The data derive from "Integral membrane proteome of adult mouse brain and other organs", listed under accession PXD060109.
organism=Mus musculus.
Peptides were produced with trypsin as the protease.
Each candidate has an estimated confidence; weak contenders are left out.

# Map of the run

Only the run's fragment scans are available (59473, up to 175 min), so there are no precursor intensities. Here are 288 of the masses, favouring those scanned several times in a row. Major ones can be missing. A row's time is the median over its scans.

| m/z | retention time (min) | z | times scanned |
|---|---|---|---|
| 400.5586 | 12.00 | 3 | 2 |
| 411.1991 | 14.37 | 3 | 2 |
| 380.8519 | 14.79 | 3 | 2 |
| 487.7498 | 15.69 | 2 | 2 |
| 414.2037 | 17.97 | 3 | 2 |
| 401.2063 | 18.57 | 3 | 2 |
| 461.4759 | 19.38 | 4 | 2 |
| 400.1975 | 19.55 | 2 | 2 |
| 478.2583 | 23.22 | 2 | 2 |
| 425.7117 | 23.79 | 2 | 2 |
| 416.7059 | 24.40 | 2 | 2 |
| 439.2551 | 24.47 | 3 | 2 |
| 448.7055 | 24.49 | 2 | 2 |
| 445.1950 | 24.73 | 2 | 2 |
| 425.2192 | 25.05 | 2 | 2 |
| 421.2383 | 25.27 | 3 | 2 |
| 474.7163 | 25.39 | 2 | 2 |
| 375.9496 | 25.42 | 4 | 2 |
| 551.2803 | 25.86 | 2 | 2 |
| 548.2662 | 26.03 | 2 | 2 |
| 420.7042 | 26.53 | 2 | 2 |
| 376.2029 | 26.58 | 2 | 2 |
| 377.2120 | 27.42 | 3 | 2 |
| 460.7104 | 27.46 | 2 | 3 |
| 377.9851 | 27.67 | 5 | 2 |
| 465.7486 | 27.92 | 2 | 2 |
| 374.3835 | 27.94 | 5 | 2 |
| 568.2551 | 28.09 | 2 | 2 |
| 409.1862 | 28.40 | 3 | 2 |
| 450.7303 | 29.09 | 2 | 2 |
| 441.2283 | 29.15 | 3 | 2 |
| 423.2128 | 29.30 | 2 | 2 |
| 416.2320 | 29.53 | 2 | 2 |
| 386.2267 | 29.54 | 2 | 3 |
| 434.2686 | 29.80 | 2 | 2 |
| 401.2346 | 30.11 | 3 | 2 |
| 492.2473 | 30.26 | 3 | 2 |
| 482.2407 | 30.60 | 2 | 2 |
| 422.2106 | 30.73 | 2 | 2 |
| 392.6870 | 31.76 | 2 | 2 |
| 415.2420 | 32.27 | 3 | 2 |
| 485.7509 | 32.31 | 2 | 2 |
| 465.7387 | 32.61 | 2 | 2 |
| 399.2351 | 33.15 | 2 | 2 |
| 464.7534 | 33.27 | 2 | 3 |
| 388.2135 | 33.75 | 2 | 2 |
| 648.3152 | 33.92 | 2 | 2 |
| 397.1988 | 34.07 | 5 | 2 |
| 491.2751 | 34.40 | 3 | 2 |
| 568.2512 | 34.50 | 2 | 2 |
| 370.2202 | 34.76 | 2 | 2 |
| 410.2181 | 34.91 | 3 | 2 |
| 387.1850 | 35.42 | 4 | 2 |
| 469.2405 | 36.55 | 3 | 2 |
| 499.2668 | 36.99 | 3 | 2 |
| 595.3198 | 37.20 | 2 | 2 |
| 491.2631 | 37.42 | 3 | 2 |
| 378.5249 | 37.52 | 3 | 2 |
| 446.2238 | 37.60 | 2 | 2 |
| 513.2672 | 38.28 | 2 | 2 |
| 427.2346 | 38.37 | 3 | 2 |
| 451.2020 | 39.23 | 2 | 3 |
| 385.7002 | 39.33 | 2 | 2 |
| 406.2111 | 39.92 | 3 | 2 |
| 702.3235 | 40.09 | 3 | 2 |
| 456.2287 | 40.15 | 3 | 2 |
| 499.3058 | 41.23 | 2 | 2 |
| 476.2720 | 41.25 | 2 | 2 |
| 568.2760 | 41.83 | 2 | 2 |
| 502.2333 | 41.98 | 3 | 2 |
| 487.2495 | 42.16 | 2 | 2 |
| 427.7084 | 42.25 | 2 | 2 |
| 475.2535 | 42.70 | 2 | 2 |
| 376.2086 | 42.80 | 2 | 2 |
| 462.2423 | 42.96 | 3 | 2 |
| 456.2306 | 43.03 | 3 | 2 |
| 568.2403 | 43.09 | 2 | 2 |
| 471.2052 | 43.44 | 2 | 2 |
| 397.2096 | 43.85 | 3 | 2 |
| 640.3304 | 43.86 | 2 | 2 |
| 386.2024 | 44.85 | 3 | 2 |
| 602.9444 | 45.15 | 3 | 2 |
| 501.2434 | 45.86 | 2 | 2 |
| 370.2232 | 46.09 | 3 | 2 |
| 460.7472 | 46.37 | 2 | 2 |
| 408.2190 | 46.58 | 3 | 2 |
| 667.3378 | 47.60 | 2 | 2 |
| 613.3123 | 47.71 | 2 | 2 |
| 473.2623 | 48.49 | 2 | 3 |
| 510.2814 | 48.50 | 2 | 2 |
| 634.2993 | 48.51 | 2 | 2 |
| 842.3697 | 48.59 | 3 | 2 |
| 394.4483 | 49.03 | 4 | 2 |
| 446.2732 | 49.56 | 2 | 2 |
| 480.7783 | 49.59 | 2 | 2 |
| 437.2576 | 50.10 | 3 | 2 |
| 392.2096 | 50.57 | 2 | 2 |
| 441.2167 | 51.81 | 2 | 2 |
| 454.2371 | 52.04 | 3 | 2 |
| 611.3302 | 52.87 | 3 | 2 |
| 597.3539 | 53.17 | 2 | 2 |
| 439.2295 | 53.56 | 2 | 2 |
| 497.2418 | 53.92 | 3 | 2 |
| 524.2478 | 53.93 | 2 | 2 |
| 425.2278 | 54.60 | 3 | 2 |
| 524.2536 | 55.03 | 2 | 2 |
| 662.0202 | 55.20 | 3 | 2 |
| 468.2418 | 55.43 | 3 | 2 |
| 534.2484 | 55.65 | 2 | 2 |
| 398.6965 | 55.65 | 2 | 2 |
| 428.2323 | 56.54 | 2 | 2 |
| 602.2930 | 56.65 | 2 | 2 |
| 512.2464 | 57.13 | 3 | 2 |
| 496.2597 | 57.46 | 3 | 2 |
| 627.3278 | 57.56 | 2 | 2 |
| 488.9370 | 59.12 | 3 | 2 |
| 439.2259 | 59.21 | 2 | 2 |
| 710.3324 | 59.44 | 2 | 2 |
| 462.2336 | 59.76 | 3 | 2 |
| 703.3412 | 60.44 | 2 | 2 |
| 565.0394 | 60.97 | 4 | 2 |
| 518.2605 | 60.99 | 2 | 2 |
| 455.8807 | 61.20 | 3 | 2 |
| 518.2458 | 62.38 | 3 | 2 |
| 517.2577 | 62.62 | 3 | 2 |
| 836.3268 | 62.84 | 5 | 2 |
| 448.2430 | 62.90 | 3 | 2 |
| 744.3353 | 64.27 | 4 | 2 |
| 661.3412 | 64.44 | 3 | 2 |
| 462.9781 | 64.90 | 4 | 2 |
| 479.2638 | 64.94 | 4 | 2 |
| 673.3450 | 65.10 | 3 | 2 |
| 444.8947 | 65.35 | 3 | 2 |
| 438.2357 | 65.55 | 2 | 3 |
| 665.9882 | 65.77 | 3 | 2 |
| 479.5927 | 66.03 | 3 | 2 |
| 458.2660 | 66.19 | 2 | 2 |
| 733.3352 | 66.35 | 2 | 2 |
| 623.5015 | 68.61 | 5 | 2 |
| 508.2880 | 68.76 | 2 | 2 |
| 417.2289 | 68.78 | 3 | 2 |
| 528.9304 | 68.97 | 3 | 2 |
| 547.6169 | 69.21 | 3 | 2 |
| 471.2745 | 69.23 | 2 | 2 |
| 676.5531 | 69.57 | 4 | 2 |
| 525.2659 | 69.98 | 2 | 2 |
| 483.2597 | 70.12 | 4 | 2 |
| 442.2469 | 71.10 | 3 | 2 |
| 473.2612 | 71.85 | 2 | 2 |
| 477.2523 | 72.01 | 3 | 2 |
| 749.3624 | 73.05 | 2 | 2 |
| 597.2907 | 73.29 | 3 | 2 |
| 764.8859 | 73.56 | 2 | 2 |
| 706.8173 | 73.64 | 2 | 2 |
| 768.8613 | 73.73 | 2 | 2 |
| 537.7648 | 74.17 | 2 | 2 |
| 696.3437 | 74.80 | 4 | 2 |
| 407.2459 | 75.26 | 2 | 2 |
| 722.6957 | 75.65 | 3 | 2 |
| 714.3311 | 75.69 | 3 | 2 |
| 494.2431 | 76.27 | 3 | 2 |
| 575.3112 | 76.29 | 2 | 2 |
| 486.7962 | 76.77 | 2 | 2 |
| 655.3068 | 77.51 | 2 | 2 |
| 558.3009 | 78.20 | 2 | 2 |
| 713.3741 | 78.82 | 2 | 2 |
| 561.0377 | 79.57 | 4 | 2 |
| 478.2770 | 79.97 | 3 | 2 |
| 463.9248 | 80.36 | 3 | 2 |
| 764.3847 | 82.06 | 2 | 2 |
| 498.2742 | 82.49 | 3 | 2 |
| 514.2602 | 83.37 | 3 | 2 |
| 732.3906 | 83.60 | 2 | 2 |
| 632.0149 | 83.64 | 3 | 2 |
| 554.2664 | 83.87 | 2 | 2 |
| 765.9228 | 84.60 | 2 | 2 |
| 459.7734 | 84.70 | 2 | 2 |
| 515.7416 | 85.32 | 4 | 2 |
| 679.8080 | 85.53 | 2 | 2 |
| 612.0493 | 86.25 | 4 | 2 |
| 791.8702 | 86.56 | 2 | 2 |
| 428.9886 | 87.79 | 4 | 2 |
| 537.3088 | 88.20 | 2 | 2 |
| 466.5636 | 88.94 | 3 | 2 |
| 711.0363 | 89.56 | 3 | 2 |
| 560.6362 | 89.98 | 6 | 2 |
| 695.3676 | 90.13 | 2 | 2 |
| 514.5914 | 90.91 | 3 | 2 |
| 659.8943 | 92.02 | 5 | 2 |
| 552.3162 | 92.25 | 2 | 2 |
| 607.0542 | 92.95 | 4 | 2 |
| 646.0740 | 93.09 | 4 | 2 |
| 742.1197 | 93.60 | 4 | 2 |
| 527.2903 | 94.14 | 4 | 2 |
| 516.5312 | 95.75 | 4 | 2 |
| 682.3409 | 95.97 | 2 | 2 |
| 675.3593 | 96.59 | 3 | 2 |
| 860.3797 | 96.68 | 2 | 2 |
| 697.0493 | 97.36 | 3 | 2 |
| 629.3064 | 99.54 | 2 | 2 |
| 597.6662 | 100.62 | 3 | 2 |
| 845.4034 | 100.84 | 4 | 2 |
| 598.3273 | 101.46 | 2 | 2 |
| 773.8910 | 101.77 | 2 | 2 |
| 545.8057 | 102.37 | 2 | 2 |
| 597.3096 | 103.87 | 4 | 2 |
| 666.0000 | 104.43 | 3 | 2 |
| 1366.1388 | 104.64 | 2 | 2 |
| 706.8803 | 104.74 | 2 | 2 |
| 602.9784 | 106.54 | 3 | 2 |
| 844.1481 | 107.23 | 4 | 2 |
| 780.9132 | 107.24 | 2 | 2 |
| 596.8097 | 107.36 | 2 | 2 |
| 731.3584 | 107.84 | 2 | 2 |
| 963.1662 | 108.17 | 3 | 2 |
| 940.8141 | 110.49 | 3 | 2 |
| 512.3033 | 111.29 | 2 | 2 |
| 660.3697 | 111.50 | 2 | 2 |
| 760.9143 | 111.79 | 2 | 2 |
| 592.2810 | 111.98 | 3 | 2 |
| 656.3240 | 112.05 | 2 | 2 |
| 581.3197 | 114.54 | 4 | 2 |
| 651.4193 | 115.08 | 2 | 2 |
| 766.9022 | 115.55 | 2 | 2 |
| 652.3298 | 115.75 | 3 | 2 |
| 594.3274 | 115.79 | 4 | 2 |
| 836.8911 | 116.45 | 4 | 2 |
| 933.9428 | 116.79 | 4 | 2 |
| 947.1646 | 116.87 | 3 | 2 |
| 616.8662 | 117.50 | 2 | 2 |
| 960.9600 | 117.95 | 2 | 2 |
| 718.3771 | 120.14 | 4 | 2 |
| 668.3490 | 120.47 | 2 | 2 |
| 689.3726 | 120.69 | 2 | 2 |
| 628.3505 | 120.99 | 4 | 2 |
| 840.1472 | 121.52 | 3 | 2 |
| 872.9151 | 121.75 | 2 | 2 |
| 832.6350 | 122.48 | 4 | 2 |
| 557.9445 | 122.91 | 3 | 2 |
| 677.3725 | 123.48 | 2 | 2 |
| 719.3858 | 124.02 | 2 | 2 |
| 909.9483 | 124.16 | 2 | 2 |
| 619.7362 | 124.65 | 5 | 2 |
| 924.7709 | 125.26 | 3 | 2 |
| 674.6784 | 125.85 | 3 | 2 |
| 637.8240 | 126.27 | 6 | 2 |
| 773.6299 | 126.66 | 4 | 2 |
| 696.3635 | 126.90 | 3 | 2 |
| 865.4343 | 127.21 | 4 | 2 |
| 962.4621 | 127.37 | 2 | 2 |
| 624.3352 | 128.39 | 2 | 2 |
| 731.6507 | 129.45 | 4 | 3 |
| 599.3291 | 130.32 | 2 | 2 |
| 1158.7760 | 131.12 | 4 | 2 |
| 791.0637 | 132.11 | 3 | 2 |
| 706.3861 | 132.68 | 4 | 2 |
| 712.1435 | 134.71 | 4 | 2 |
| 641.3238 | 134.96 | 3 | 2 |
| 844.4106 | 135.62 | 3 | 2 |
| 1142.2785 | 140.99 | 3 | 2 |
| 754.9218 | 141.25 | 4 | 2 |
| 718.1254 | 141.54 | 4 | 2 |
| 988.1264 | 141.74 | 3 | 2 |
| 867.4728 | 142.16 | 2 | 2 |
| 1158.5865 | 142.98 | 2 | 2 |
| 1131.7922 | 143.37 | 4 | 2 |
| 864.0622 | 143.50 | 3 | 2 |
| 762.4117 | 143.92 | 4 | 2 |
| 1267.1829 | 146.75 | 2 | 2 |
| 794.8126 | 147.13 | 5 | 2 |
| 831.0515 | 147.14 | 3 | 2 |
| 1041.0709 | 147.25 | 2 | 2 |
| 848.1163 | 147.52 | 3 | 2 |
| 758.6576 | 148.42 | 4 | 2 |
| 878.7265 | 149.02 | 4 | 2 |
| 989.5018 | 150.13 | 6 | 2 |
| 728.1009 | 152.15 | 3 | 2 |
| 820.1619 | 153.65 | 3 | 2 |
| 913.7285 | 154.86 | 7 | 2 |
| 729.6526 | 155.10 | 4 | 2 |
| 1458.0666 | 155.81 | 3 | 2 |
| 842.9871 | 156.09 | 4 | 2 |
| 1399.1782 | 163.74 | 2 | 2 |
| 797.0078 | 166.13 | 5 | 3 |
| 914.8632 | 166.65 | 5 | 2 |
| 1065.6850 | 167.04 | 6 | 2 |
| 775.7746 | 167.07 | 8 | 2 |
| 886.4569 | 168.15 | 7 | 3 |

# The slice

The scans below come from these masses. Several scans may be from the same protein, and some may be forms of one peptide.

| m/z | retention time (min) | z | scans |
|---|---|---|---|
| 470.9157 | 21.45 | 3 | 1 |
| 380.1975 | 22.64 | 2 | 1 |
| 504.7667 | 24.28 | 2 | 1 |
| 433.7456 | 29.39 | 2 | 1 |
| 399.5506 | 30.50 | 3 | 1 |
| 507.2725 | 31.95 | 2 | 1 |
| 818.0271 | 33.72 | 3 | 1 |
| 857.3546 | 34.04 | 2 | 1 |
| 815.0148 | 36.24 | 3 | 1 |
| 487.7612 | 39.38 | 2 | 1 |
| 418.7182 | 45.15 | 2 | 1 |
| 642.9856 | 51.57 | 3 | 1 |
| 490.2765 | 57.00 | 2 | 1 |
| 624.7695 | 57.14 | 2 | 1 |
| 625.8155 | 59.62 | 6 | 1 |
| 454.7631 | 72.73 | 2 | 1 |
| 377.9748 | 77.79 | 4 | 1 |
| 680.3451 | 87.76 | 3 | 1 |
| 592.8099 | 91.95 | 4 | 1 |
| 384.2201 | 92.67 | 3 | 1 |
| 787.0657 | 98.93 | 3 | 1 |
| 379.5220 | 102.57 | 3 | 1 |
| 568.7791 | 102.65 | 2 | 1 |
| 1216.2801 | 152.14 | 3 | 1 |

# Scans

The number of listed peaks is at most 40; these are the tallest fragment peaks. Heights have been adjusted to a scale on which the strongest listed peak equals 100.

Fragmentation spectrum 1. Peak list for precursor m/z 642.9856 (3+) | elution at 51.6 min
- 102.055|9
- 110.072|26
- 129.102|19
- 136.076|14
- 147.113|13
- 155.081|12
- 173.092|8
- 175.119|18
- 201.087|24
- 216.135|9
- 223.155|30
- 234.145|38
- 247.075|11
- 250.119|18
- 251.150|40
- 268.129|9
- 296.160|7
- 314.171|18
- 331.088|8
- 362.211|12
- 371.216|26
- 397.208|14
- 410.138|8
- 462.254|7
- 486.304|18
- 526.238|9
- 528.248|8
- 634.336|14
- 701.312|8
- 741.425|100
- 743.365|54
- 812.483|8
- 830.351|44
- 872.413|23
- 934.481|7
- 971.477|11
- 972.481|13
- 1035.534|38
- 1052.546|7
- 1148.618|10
Putative IDs:
- KENEEAEPSTAPGTPTLR	very likely, 90%
From: ATP-binding cassette sub-family C member 4 (Abcc4, E9Q236)
Matched peaks:
mz,ion
102.06,imm. E
175.12,y1
362.21,y7-H2O²⁺
371.22,y7²⁺
486.30,y4
701.31,b6
741.43,y7
830.35,b7
Probable second peptide in the scan: HLTSAQSVLDSK, 2+, precursor 643.34. Ions: y1 147.11, y2 234.15, b2 251.15, y4 462.25, y9 934.48, y10 1035.53, y11 1148.62

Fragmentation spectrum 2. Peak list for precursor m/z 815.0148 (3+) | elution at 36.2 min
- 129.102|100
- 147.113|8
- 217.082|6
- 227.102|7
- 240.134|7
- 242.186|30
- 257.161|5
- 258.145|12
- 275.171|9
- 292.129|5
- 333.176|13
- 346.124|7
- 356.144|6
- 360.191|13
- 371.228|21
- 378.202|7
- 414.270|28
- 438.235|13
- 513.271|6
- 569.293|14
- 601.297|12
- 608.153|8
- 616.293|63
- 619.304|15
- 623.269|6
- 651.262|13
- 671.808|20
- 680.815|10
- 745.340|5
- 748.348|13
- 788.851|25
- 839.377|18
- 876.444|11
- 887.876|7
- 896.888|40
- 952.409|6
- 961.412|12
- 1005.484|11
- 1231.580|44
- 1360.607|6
Putative IDs:
- LKEC[Trioxidation]EDTSEEPEEKEGTQGEK	very likely, 90%
From: Large neutral amino acids transporter small subunit 4 (Slc43a2, Q8CGA3)
Matched peaks:
mz,ion
129.10,y1-H2O
147.11,y1
217.08,int. DT
227.10,int. EP
242.19,b2
258.15,y2-H2O
333.18,y3
346.12,int. EDT
356.14,int. EEP
371.23,b3
601.30,y6-H2O
616.29,y11²⁺
619.30,y6
623.27,a5
651.26,b5
671.81,y12-H2O²⁺
680.82,y12²⁺
745.34,y13²⁺
748.35,y7
788.85,y14²⁺
839.38,y15²⁺
876.44,y8
887.88,y16-H2O²⁺
896.89,y16²⁺
952.41,y17-H2O²⁺
961.41,y17²⁺
1005.48,y9
1231.58,y11

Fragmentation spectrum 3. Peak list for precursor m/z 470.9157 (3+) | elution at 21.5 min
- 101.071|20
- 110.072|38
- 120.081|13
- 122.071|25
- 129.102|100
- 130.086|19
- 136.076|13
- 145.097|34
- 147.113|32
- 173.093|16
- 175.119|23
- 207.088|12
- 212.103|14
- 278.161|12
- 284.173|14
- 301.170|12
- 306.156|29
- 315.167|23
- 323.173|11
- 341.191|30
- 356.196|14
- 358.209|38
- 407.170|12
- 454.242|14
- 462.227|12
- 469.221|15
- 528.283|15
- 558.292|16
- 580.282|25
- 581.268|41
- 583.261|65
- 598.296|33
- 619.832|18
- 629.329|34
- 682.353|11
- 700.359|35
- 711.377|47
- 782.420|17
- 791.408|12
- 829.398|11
Putative IDs:
- TAKEQAALQEGHK	near certain, 99%
From: Large neutral amino acids transporter small subunit 4 (Slc43a2, Q8CGA3)
Matched peaks:
mz,ion
101.07,imm. Q
110.07,imm. H
129.10,y1-H2O
130.09,y1-NH3
145.10,a2
147.11,y1
173.09,b2
284.17,y2
306.16,b6-H2O²⁺
315.17,b6²⁺
341.19,y3
356.20,y6²⁺
558.29,b5
580.28,y5-H2O
581.27,y5-NH3
598.30,y5
619.83,y11²⁺
629.33,b6
682.35,b7-H2O
700.36,b7
711.38,y6
782.42,y7

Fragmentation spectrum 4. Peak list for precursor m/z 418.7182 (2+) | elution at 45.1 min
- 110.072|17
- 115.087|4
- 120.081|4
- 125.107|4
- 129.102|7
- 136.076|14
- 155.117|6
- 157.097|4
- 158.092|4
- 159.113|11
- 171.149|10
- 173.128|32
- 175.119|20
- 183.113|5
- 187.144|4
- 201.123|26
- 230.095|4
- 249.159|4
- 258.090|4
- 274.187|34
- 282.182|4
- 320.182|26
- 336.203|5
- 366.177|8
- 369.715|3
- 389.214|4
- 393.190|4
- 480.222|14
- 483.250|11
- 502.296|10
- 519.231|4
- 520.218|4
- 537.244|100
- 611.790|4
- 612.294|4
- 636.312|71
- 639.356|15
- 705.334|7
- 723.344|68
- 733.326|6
Putative IDs:
- LSVGSSMR	near certain, 99%
From: Large neutral amino acids transporter small subunit 4 (Slc43a2, Q8CGA3)
Matched peaks:
mz,ion
129.10,int. VG-CO
157.10,int. VG
158.09,y1-NH3
173.13,a2
175.12,y1
183.11,b2-H2O
201.12,b2
282.18,b3-H2O
393.19,y3
480.22,y4
519.23,y5-H2O
520.22,y5-NH3
537.24,y5
636.31,y6
705.33,y7-H2O
723.34,y7

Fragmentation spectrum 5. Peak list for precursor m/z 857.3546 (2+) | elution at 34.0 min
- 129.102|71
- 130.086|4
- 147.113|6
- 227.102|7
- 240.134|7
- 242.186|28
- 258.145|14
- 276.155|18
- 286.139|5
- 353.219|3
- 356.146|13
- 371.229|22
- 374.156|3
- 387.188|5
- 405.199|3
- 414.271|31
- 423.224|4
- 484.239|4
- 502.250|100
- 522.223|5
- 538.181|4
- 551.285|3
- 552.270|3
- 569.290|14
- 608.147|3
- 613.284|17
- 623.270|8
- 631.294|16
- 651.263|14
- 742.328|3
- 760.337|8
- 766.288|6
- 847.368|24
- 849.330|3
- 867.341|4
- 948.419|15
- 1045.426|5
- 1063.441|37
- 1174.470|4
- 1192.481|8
Compared with scan 2, this peptide measures about 729.33 Da lighter. Shared peaks include that scan's b2, b3, b5 and y1. Shifted by that mass: scan 2's y9 to 276.16 (y2 here), y11 to 502.25 (y4 here).
Putative IDs:
- LKEC[Trioxidation]EDTSEEPEEK	very likely, 90%
From: Large neutral amino acids transporter small subunit 4 (Slc43a2, Q8CGA3)
Matched peaks:
mz,ion
129.10,y1-H2O
130.09,y1-NH3
147.11,y1
227.10,int. EP
242.19,b2
258.15,y2-H2O
276.16,y2
353.22,b3-H2O
356.15,int. EEP
371.23,b3
387.19,y3-H2O
405.20,y3
484.24,y4-H2O
502.25,y4
522.22,b4
538.18,int. KEC[Trioxidation]E
613.28,y5-H2O
623.27,a5
631.29,y5
651.26,b5
742.33,y6-H2O
760.34,y6
766.29,b6
847.37,y7
849.33,b7-H2O
867.34,b7
948.42,y8
1045.43,y9-H2O
1063.44,y9
1174.47,y10-H2O
1192.48,y10

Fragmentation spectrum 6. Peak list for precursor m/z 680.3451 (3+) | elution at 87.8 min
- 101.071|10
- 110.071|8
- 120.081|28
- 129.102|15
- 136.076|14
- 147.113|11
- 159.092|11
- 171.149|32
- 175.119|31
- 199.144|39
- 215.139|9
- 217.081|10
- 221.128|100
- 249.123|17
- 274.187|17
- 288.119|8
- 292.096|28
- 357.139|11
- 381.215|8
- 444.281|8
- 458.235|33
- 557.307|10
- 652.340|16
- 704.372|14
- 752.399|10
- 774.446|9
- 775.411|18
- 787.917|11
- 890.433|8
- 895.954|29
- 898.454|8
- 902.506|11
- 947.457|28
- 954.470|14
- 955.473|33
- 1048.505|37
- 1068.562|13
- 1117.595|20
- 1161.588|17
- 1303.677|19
Putative IDs:
- TFSEASIWSQQSSRPSLK	near certain, 99%
From: ATP-binding cassette sub-family C member 4 (Abcc4, E9Q236)
Matched peaks:
mz,ion
101.07,imm. Q
120.08,imm. F
129.10,y1-H2O
147.11,y1
159.09,imm. W
221.13,a2
249.12,b2
288.12,int. SEA
444.28,y4
652.34,y11²⁺
752.40,y13²⁺
774.45,y7
787.92,y14²⁺
895.95,y16²⁺
902.51,y8
1117.60,y10
1303.68,y11

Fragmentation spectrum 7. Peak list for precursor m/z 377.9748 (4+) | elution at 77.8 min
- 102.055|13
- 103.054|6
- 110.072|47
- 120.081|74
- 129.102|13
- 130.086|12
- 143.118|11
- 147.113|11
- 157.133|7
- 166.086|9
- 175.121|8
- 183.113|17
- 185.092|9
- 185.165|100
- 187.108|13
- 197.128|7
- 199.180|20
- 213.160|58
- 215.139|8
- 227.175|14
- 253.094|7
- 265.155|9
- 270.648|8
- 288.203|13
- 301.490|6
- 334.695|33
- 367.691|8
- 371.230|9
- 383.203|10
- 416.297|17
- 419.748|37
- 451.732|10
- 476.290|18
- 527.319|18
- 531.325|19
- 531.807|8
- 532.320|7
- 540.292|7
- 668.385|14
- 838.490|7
Putative IDs:
- ILTTEIGLHDLRK	near certain, 99%
From: ATP-binding cassette sub-family C member 4 (Abcc4, E9Q236)
Matched peaks:
mz,ion
102.06,imm. E
110.07,imm. H
129.10,y1-H2O
130.09,y1-NH3
147.11,y1
199.18,a2
227.18,b2
334.70,y5²⁺
416.30,y3
419.75,y7²⁺
476.29,y8²⁺
531.33,y4
531.81,y9-H2O²⁺
668.39,y5
838.49,y7

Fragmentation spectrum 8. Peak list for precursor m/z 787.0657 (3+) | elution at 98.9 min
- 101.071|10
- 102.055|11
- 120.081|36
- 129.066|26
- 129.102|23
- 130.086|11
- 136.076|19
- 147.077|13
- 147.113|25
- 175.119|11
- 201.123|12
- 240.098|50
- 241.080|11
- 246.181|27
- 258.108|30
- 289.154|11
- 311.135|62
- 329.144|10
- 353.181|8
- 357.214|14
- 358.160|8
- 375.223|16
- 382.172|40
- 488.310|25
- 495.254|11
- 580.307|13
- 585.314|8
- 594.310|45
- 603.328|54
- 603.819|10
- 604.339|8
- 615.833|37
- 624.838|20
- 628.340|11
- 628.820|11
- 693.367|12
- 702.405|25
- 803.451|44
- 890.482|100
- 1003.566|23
Putative IDs:
- EQAALQEGHKLC[Trioxidation]LSTVDLEVK	likely, 70%
From: Large neutral amino acids transporter small subunit 4 (Slc43a2, Q8CGA3), if the peptide is right
Matched peaks:
mz,ion
101.07,imm. Q
102.06,a1
129.10,y1-H2O
130.09,y1-NH3
147.11,y1
201.12,int. LS
240.10,b2-H2O
241.08,b2-NH3
246.18,y2
258.11,b2
311.14,b3-H2O
329.14,b3
357.21,y3-H2O
358.16,int. DLE
375.22,y3
382.17,b4-H2O
488.31,y4
495.25,b5-H2O
594.31,b11-H2O²⁺
702.41,y6
803.45,y7
890.48,y8
1003.57,y9

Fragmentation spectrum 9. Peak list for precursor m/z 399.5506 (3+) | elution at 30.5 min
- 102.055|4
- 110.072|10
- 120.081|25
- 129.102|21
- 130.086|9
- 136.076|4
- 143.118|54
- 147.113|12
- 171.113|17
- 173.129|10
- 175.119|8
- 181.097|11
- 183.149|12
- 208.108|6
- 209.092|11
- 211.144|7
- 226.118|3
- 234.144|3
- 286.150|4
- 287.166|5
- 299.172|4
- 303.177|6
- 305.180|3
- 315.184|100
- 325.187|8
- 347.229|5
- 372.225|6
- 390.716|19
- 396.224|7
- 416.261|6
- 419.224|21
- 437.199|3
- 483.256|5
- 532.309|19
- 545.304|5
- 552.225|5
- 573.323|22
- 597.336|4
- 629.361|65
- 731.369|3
Putative IDs:
- SKHLGEELQR	very likely, 90%
From: ATP-binding cassette sub-family C member 4 (Abcc4, E9Q236)
Matched peaks:
mz,ion
102.06,imm. E
110.07,imm. H
175.12,y1
286.15,y2-NH3
303.18,y2
416.26,y3
545.30,y4
731.37,y6

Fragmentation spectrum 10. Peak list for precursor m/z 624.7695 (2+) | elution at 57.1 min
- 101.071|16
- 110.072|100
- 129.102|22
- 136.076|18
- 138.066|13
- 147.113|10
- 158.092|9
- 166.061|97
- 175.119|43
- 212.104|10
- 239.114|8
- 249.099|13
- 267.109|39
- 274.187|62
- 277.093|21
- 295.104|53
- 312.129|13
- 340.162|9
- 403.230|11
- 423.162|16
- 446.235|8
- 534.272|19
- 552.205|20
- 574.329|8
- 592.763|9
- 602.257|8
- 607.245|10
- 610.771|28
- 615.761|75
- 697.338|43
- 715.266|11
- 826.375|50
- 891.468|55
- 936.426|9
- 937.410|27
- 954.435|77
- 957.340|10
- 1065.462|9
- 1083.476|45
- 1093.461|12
Putative IDs:
- [Formyl]-HEQEYMEVR	very likely, 90%
From: Transmembrane emp24 domain-containing protein 2 (Tmed2, Q9R0Q3)
Matched peaks:
mz,ion
101.07,imm. Q
110.07,imm. H
136.08,imm. Y
138.07,a1
158.09,y1-NH3
166.06,b1
175.12,y1
267.11,a2
274.19,y2
277.09,b2-H2O
295.10,b2
340.16,y5-H2O²⁺
403.23,y3
423.16,b3
534.27,y4
552.21,b4
615.76,p-H2O²⁺
697.34,y5
715.27,b5
826.38,y6
936.43,y7-H2O
937.41,y7-NH3
954.44,y7
957.34,b7-H2O
1065.46,y8-H2O
1083.48,y8

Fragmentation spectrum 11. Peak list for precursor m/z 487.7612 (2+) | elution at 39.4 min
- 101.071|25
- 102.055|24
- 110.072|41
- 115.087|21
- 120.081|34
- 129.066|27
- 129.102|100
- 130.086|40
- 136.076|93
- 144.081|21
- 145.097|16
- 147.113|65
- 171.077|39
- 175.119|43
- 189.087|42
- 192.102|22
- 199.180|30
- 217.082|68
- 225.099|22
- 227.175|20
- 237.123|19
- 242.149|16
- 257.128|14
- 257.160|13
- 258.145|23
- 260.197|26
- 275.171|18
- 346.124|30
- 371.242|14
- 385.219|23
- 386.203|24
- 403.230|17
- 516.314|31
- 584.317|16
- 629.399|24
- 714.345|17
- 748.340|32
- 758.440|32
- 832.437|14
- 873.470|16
Putative IDs:
- TDELIQQK	near certain, 99%
From: ATP-binding cassette sub-family C member 4 (Abcc4, E9Q236)
Matched peaks:
mz,ion
101.07,imm. Q
102.06,imm. E
129.10,y1-H2O
130.09,y1-NH3
147.11,y1
189.09,a2
217.08,b2
257.16,y2-H2O
258.15,y2-NH3
275.17,y2
346.12,b3
385.22,y3-H2O
386.20,y3-NH3
403.23,y3
516.31,y4
629.40,y5
758.44,y6
873.47,y7

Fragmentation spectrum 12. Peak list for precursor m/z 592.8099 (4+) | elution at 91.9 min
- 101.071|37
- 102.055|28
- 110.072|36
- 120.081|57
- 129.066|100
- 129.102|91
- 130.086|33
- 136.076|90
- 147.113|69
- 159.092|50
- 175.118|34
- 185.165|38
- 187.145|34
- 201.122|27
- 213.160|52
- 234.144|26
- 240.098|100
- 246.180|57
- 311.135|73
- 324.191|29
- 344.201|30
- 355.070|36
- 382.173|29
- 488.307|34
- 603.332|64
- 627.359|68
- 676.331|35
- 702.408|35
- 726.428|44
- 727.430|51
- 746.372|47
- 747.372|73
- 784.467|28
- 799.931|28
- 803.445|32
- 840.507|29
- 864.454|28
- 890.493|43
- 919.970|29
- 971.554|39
Putative IDs:
- EQAALQEGHKLC[Carbamidomethyl]LSTVDLEVK	very likely, 90%
From: Large neutral amino acids transporter small subunit 4 (Slc43a2, Q8CGA3)
Matched peaks:
mz,ion
101.07,imm. Q
102.06,a1
110.07,imm. H
129.10,y1-H2O
130.09,y1-NH3
147.11,y1
240.10,b2-H2O
246.18,y2
311.14,b3-H2O
382.17,b4-H2O
488.31,y4
603.33,y5
702.41,y6
799.93,y14²⁺
803.45,y7
864.45,y15²⁺
890.49,y8
919.97,y16-NH3²⁺

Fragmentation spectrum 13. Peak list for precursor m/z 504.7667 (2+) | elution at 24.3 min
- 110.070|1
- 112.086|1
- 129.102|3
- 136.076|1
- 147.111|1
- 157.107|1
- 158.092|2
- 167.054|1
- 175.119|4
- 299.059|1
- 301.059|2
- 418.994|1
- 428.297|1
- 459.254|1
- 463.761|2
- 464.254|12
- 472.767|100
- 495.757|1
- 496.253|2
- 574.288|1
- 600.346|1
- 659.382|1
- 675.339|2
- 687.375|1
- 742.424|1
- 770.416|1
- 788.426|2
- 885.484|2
Putative IDs:
- RLSVGSSM[Oxidation]R	very likely, 90%
From: Large neutral amino acids transporter small subunit 4 (Slc43a2, Q8CGA3)
Matched peaks:
mz,ion
112.09,imm. R-NH3
157.11,y1-H2O
158.09,y1-NH3
175.12,y1
472.77,p-CH4SO²⁺
495.76,p-H2O²⁺
496.25,p-NH3²⁺
600.35,b6
659.38,a7
675.34,y7-CH4SO
687.38,b7
770.42,b8-CH4SO
788.43,y8-CH4SO

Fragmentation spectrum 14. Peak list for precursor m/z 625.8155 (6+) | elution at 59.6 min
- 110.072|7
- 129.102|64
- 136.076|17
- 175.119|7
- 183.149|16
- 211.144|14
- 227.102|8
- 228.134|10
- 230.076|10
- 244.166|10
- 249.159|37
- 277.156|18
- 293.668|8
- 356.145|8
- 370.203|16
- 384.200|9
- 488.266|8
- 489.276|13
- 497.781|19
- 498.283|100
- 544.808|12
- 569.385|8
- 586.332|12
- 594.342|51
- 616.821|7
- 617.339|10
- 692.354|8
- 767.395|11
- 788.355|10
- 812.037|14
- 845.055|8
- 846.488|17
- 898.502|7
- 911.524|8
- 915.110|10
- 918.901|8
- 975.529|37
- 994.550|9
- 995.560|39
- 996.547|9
Putative IDs: unassigned

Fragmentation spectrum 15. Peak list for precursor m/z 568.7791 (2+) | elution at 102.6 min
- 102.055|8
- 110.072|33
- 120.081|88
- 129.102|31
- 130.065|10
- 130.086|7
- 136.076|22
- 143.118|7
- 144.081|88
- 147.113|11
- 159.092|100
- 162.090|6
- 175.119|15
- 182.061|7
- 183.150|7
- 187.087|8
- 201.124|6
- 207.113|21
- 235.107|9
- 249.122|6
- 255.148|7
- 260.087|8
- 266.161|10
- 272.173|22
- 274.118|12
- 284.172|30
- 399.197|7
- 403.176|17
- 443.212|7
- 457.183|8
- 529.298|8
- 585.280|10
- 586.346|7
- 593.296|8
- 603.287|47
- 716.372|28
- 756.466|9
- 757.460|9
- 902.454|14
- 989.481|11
Putative IDs:
- FSWLGFDHK	near certain, 99%
From: Large neutral amino acids transporter small subunit 4 (Slc43a2, Q8CGA3)
Matched peaks:
mz,ion
110.07,imm. H
120.08,imm. F
129.10,y1-H2O
130.09,y1-NH3
147.11,y1
159.09,imm. W
207.11,a2
235.11,b2
266.16,y2-H2O
274.12,int. SW
284.17,y2
399.20,y3
403.18,b3-H2O
443.21,y7-NH3²⁺
457.18,int. GFDH
585.28,y5-H2O
603.29,y5
716.37,y6
902.45,y7
989.48,y8

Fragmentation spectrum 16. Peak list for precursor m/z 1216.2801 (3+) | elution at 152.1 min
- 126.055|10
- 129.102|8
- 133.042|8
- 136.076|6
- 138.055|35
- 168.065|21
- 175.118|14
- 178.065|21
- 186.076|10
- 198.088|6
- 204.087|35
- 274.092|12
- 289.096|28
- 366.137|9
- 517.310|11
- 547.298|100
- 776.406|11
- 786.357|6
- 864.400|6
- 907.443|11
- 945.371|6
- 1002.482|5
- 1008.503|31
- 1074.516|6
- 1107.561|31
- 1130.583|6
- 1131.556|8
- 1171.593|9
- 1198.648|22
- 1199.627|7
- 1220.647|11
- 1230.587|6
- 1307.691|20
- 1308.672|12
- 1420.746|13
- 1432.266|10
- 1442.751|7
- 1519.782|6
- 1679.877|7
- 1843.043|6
Putative IDs:
- C[Carbamidomethyl]QPDAAAAPSFMHSVFSPLLVLSLVTMC[Carbamidomethyl]VTQLR	very likely, 90%
From: Large neutral amino acids transporter small subunit 4 (Slc43a2, Q8CGA3)
Matched peaks:
mz,ion
133.04,a1
175.12,y1
289.10,b2
517.31,y4
776.41,y6
907.44,y7
1008.50,y8
1107.56,y9
1220.65,y10
1307.69,y11
1420.75,y12
1679.88,y31²⁺
1843.04,y16

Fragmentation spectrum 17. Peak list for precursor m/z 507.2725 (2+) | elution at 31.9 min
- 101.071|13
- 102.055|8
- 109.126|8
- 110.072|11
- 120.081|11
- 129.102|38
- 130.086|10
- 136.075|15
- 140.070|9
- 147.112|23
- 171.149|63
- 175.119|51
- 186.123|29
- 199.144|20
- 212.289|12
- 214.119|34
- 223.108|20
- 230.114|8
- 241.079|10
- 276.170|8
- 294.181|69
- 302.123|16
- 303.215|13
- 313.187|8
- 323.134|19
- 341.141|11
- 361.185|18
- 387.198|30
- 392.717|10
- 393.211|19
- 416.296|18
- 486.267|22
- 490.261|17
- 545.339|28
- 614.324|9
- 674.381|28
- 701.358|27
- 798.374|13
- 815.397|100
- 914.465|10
Putative IDs:
- VVNSQVPDR	near certain, 99%
From: GPI-anchor transamidase component GPAA1 (Gpaa1, Q9WTK3)
Matched peaks:
mz,ion
101.07,imm. Q
171.15,a2
175.12,y1
199.14,b2
313.19,b3
387.20,y3
486.27,y4
614.32,y5
701.36,y6
798.37,y7-NH3
815.40,y7
914.47,y8

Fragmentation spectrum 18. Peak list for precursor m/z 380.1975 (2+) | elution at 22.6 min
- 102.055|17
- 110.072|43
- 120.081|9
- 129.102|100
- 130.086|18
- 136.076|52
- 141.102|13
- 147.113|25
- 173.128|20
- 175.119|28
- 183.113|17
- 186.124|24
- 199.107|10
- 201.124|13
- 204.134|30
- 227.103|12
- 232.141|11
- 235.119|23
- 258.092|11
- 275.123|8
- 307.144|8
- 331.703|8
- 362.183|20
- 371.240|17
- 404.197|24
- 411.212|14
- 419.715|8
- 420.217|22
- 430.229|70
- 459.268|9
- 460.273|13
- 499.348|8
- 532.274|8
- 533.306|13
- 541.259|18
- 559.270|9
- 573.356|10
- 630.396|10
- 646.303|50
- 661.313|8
Putative IDs:
- LSEPEGK	near certain, 99%
From: ATP-binding cassette sub-family C member 4 (Abcc4, E9Q236)
Matched peaks:
mz,ion
102.06,imm. E
129.10,y1-H2O
130.09,y1-NH3
147.11,y1
173.13,a2
183.11,b2-H2O
186.12,y2-H2O
201.12,b2
204.13,y2
430.23,y4
541.26,y5-H2O
559.27,y5
646.30,y6

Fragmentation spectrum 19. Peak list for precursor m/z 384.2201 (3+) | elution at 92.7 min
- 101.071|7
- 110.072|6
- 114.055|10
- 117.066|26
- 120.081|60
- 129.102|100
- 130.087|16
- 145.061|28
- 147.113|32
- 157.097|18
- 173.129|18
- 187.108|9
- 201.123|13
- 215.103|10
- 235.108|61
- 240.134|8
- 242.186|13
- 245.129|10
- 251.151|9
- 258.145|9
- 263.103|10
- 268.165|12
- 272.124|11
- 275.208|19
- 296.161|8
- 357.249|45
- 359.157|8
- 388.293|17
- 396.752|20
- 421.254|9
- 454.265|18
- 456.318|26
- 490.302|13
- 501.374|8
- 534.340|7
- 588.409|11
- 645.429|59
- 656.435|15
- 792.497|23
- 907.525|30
Putative IDs:
- SGVDFGSLLKK	near certain, 99%
From: ATP-binding cassette sub-family C member 4 (Abcc4, E9Q236)
Matched peaks:
mz,ion
117.07,a2
120.08,imm. F
129.10,y1-H2O
130.09,y1-NH3
145.06,b2
147.11,y1
157.10,int. GV
173.13,int. SL-CO
187.11,int. VD-CO
201.12,int. SL
215.10,int. VD
235.11,int. DF-CO
240.13,int. GSL-H2O
242.19,int. LK
258.15,int. GSL
263.10,int. DF
272.12,int. GVD
275.21,y2
359.16,b4
388.29,y3
396.75,y7²⁺
454.27,y8²⁺
501.37,y4
588.41,y5
645.43,y6
792.50,y7
907.53,y8

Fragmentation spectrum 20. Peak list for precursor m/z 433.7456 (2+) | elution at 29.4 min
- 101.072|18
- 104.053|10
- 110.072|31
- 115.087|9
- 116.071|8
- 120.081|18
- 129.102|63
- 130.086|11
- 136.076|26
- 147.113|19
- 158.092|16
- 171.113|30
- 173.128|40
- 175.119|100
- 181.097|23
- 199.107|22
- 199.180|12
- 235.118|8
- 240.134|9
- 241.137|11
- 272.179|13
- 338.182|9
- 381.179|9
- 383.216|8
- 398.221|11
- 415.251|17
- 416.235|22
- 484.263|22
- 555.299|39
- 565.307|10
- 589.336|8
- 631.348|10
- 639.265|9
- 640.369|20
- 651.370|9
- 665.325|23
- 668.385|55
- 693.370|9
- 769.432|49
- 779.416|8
Putative IDs:
- PTLATAHR	near certain, 99%
From: Large neutral amino acids transporter small subunit 4 (Slc43a2, Q8CGA3)
Matched peaks:
mz,ion
110.07,imm. H
158.09,y1-NH3
171.11,a2
175.12,y1
181.10,b2-H2O
199.11,b2
383.22,y3
484.26,y4
555.30,y5
668.39,y6
769.43,y7

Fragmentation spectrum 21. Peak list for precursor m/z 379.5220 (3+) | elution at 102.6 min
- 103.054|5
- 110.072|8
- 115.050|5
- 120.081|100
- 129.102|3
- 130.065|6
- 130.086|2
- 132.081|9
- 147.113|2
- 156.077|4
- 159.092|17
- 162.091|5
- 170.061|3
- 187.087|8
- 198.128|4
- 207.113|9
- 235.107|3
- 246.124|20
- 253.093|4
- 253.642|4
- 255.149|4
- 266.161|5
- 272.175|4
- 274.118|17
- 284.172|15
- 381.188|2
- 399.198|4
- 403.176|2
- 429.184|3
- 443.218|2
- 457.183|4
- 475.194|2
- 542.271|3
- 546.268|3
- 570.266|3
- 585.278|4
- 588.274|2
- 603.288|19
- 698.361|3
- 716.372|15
Same neutral mass as scan 15, in a different charge state and at about the same time. Shared peaks include that scan's b2, y1, y2, y3, y5 and y6.
Putative IDs:
- FSWLGFDHK	near certain, 99%
From: Large neutral amino acids transporter small subunit 4 (Slc43a2, Q8CGA3)
Matched peaks:
mz,ion
110.07,imm. H
120.08,imm. F
129.10,y1-H2O
130.09,y1-NH3
147.11,y1
159.09,imm. W
207.11,a2
235.11,b2
246.12,int. SW-CO
253.09,int. DH
266.16,y2-H2O
274.12,int. SW
284.17,y2
381.19,y3-H2O
399.20,y3
403.18,b3-H2O
443.22,y7-NH3²⁺
457.18,int. GFDH
546.27,y4
585.28,y5-H2O
603.29,y5
698.36,y6-H2O
716.37,y6

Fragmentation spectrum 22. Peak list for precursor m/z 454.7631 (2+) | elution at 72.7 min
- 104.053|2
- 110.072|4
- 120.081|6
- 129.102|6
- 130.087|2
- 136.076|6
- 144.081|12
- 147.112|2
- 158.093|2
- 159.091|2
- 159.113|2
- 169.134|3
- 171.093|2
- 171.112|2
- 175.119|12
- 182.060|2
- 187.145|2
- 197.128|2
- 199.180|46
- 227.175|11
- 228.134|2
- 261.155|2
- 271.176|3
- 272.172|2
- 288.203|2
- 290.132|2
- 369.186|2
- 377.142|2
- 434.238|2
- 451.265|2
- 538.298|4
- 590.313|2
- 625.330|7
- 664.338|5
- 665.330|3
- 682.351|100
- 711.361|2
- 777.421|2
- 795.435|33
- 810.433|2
Putative IDs:
- ILGSSYLR	near certain, 99%
From: ATP-binding cassette sub-family C member 4 (Abcc4, E9Q236)
Matched peaks:
mz,ion
136.08,imm. Y
158.09,y1-NH3
171.11,int. LG
175.12,y1
199.18,a2
227.18,b2
271.18,y2-NH3
288.20,y2
434.24,y3-NH3
451.27,y3
538.30,y4
625.33,y5
664.34,y6-H2O
665.33,y6-NH3
682.35,y6
777.42,y7-H2O
795.44,y7

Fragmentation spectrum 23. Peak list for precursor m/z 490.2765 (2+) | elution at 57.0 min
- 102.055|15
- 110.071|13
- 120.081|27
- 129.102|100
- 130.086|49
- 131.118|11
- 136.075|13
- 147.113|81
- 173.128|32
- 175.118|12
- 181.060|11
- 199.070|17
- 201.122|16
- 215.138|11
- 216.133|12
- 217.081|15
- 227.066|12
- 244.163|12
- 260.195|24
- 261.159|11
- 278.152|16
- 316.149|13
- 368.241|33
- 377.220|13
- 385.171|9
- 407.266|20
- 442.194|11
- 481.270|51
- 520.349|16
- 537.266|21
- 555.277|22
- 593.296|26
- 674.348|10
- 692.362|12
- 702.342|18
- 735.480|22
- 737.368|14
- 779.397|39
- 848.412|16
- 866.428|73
Putative IDs:
- EDSKLFLK	near certain, 99%
From: Large neutral amino acids transporter small subunit 4 (Slc43a2, Q8CGA3)
Matched peaks:
mz,ion
102.06,a1
120.08,imm. F
129.10,y1-H2O
130.09,y1-NH3
147.11,y1
216.13,int. SK
217.08,a2
227.07,b2-H2O
260.20,y2
261.16,int. LF
368.24,y6²⁺
407.27,y3
442.19,b4-H2O
481.27,p-H2O²⁺
520.35,y4
555.28,b5-H2O
702.34,b6-H2O
735.48,y6
Probable second peptide in the scan: ISSVSEVMK, 2+, precursor 490.26. Ions: b2 201.12, y2 278.15, y3 377.22, y5 593.30, y6 692.36, y7 779.40, y8 866.43

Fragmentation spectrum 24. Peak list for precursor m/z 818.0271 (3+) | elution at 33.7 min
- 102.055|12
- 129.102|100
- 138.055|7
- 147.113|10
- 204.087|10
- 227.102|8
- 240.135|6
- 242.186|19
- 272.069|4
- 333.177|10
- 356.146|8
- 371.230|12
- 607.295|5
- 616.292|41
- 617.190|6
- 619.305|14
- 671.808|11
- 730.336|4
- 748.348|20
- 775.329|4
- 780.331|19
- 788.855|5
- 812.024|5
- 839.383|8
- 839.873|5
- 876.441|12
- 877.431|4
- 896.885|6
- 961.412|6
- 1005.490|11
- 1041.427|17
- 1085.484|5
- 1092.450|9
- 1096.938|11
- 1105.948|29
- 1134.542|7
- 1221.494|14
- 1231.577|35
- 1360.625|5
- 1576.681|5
Compared with scan 2, this peptide measures about 9.04 Da heavier. Shared peaks include that scan's y8, y9, y11, y11²⁺, y14²⁺, y15²⁺, y16²⁺ and y17²⁺.
Putative IDs:
- LKEC[Carbamidomethyl]EDTSEEPEEKEGTQGEK	near certain, 99%
From: Large neutral amino acids transporter small subunit 4 (Slc43a2, Q8CGA3)
Matched peaks:
mz,ion
102.06,imm. E
129.10,y1-H2O
147.11,y1
227.10,int. EP
242.19,b2
333.18,y3
356.15,int. EEP
371.23,b3
607.30,y11-H2O²⁺
616.29,y11²⁺
619.31,y6
671.81,y12-H2O²⁺
730.34,y7-H2O
748.35,y7
775.33,b6
780.33,y14-NH3²⁺
788.86,y14²⁺
812.02,p-H2O³⁺
839.38,y15²⁺
876.44,y8
896.89,y16²⁺
961.41,y17²⁺
1005.49,y9
1041.43,y18²⁺
1092.45,b9
1096.94,y19-H2O²⁺
1105.95,y19²⁺
1221.49,b10
1231.58,y11
1360.63,y12
1576.68,y14

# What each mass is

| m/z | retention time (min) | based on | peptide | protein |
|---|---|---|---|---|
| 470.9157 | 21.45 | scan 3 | TAKEQAALQEGHK | Slc43a2 |
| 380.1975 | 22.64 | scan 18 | LSEPEGK | Abcc4 |
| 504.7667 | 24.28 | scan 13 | RLSVGSSM[Oxidation]R | Slc43a2 |
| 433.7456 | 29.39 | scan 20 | PTLATAHR | Slc43a2 |
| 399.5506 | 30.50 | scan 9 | SKHLGEELQR | Abcc4 |
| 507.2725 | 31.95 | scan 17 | VVNSQVPDR | Gpaa1 |
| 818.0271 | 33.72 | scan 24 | LKEC[Carbamidomethyl]EDTSEEPEEKEGTQGEK | Slc43a2 |
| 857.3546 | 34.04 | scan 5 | LKEC[Trioxidation]EDTSEEPEEK | Slc43a2 |
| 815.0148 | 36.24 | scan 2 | LKEC[Trioxidation]EDTSEEPEEKEGTQGEK | Slc43a2 |
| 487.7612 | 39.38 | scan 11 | TDELIQQK | Abcc4 |
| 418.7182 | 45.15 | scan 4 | LSVGSSMR | Slc43a2 |
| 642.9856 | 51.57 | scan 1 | KENEEAEPSTAPGTPTLR | Abcc4 |
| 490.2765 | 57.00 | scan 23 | EDSKLFLK | Slc43a2 |
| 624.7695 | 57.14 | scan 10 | [Formyl]-HEQEYMEVR | Tmed2 |
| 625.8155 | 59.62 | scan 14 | unassigned | - |
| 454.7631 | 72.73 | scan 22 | ILGSSYLR | Abcc4 |
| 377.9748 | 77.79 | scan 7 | ILTTEIGLHDLRK | Abcc4 |
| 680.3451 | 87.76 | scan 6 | TFSEASIWSQQSSRPSLK | Abcc4 |
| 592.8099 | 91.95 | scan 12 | EQAALQEGHKLC[Carbamidomethyl]LSTVDLEVK | Slc43a2 |
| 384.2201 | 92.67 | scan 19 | SGVDFGSLLKK | Abcc4 |
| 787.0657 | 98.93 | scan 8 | EQAALQEGHKLC[Trioxidation]LSTVDLEVK (uncertain) | Slc43a2, if the peptide is right |
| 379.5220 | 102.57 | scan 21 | FSWLGFDHK | Slc43a2 |
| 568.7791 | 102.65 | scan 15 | FSWLGFDHK | Slc43a2 |
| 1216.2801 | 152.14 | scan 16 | C[Carbamidomethyl]QPDAAAAPSFMHSVFSPLLVLSLVTMC[Carbamidomethyl]VTQLR | Slc43a2 |

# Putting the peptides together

- Scans 1, 6, 7, 9, 11, 18, 19 and 22: 8 peptides of ATP-binding cassette sub-family C member 4 (Abcc4, E9Q236). These scans cover residues 53-62, 310-317, 623-650, 653-670, 1091-1097, 1103-1115 and 1211-1218 of its 1325 residues.
- Scans 2, 3, 4, 5, 12, 13, 15, 16, 20, 21, 23 and 24: 10 peptides of Large neutral amino acids transporter small subunit 4 (Slc43a2, Q8CGA3). These scans cover residues 3-10, 248-256, 272-337, 389-409 and 550-557 of its 568 residues. Scan 8 may belong here too.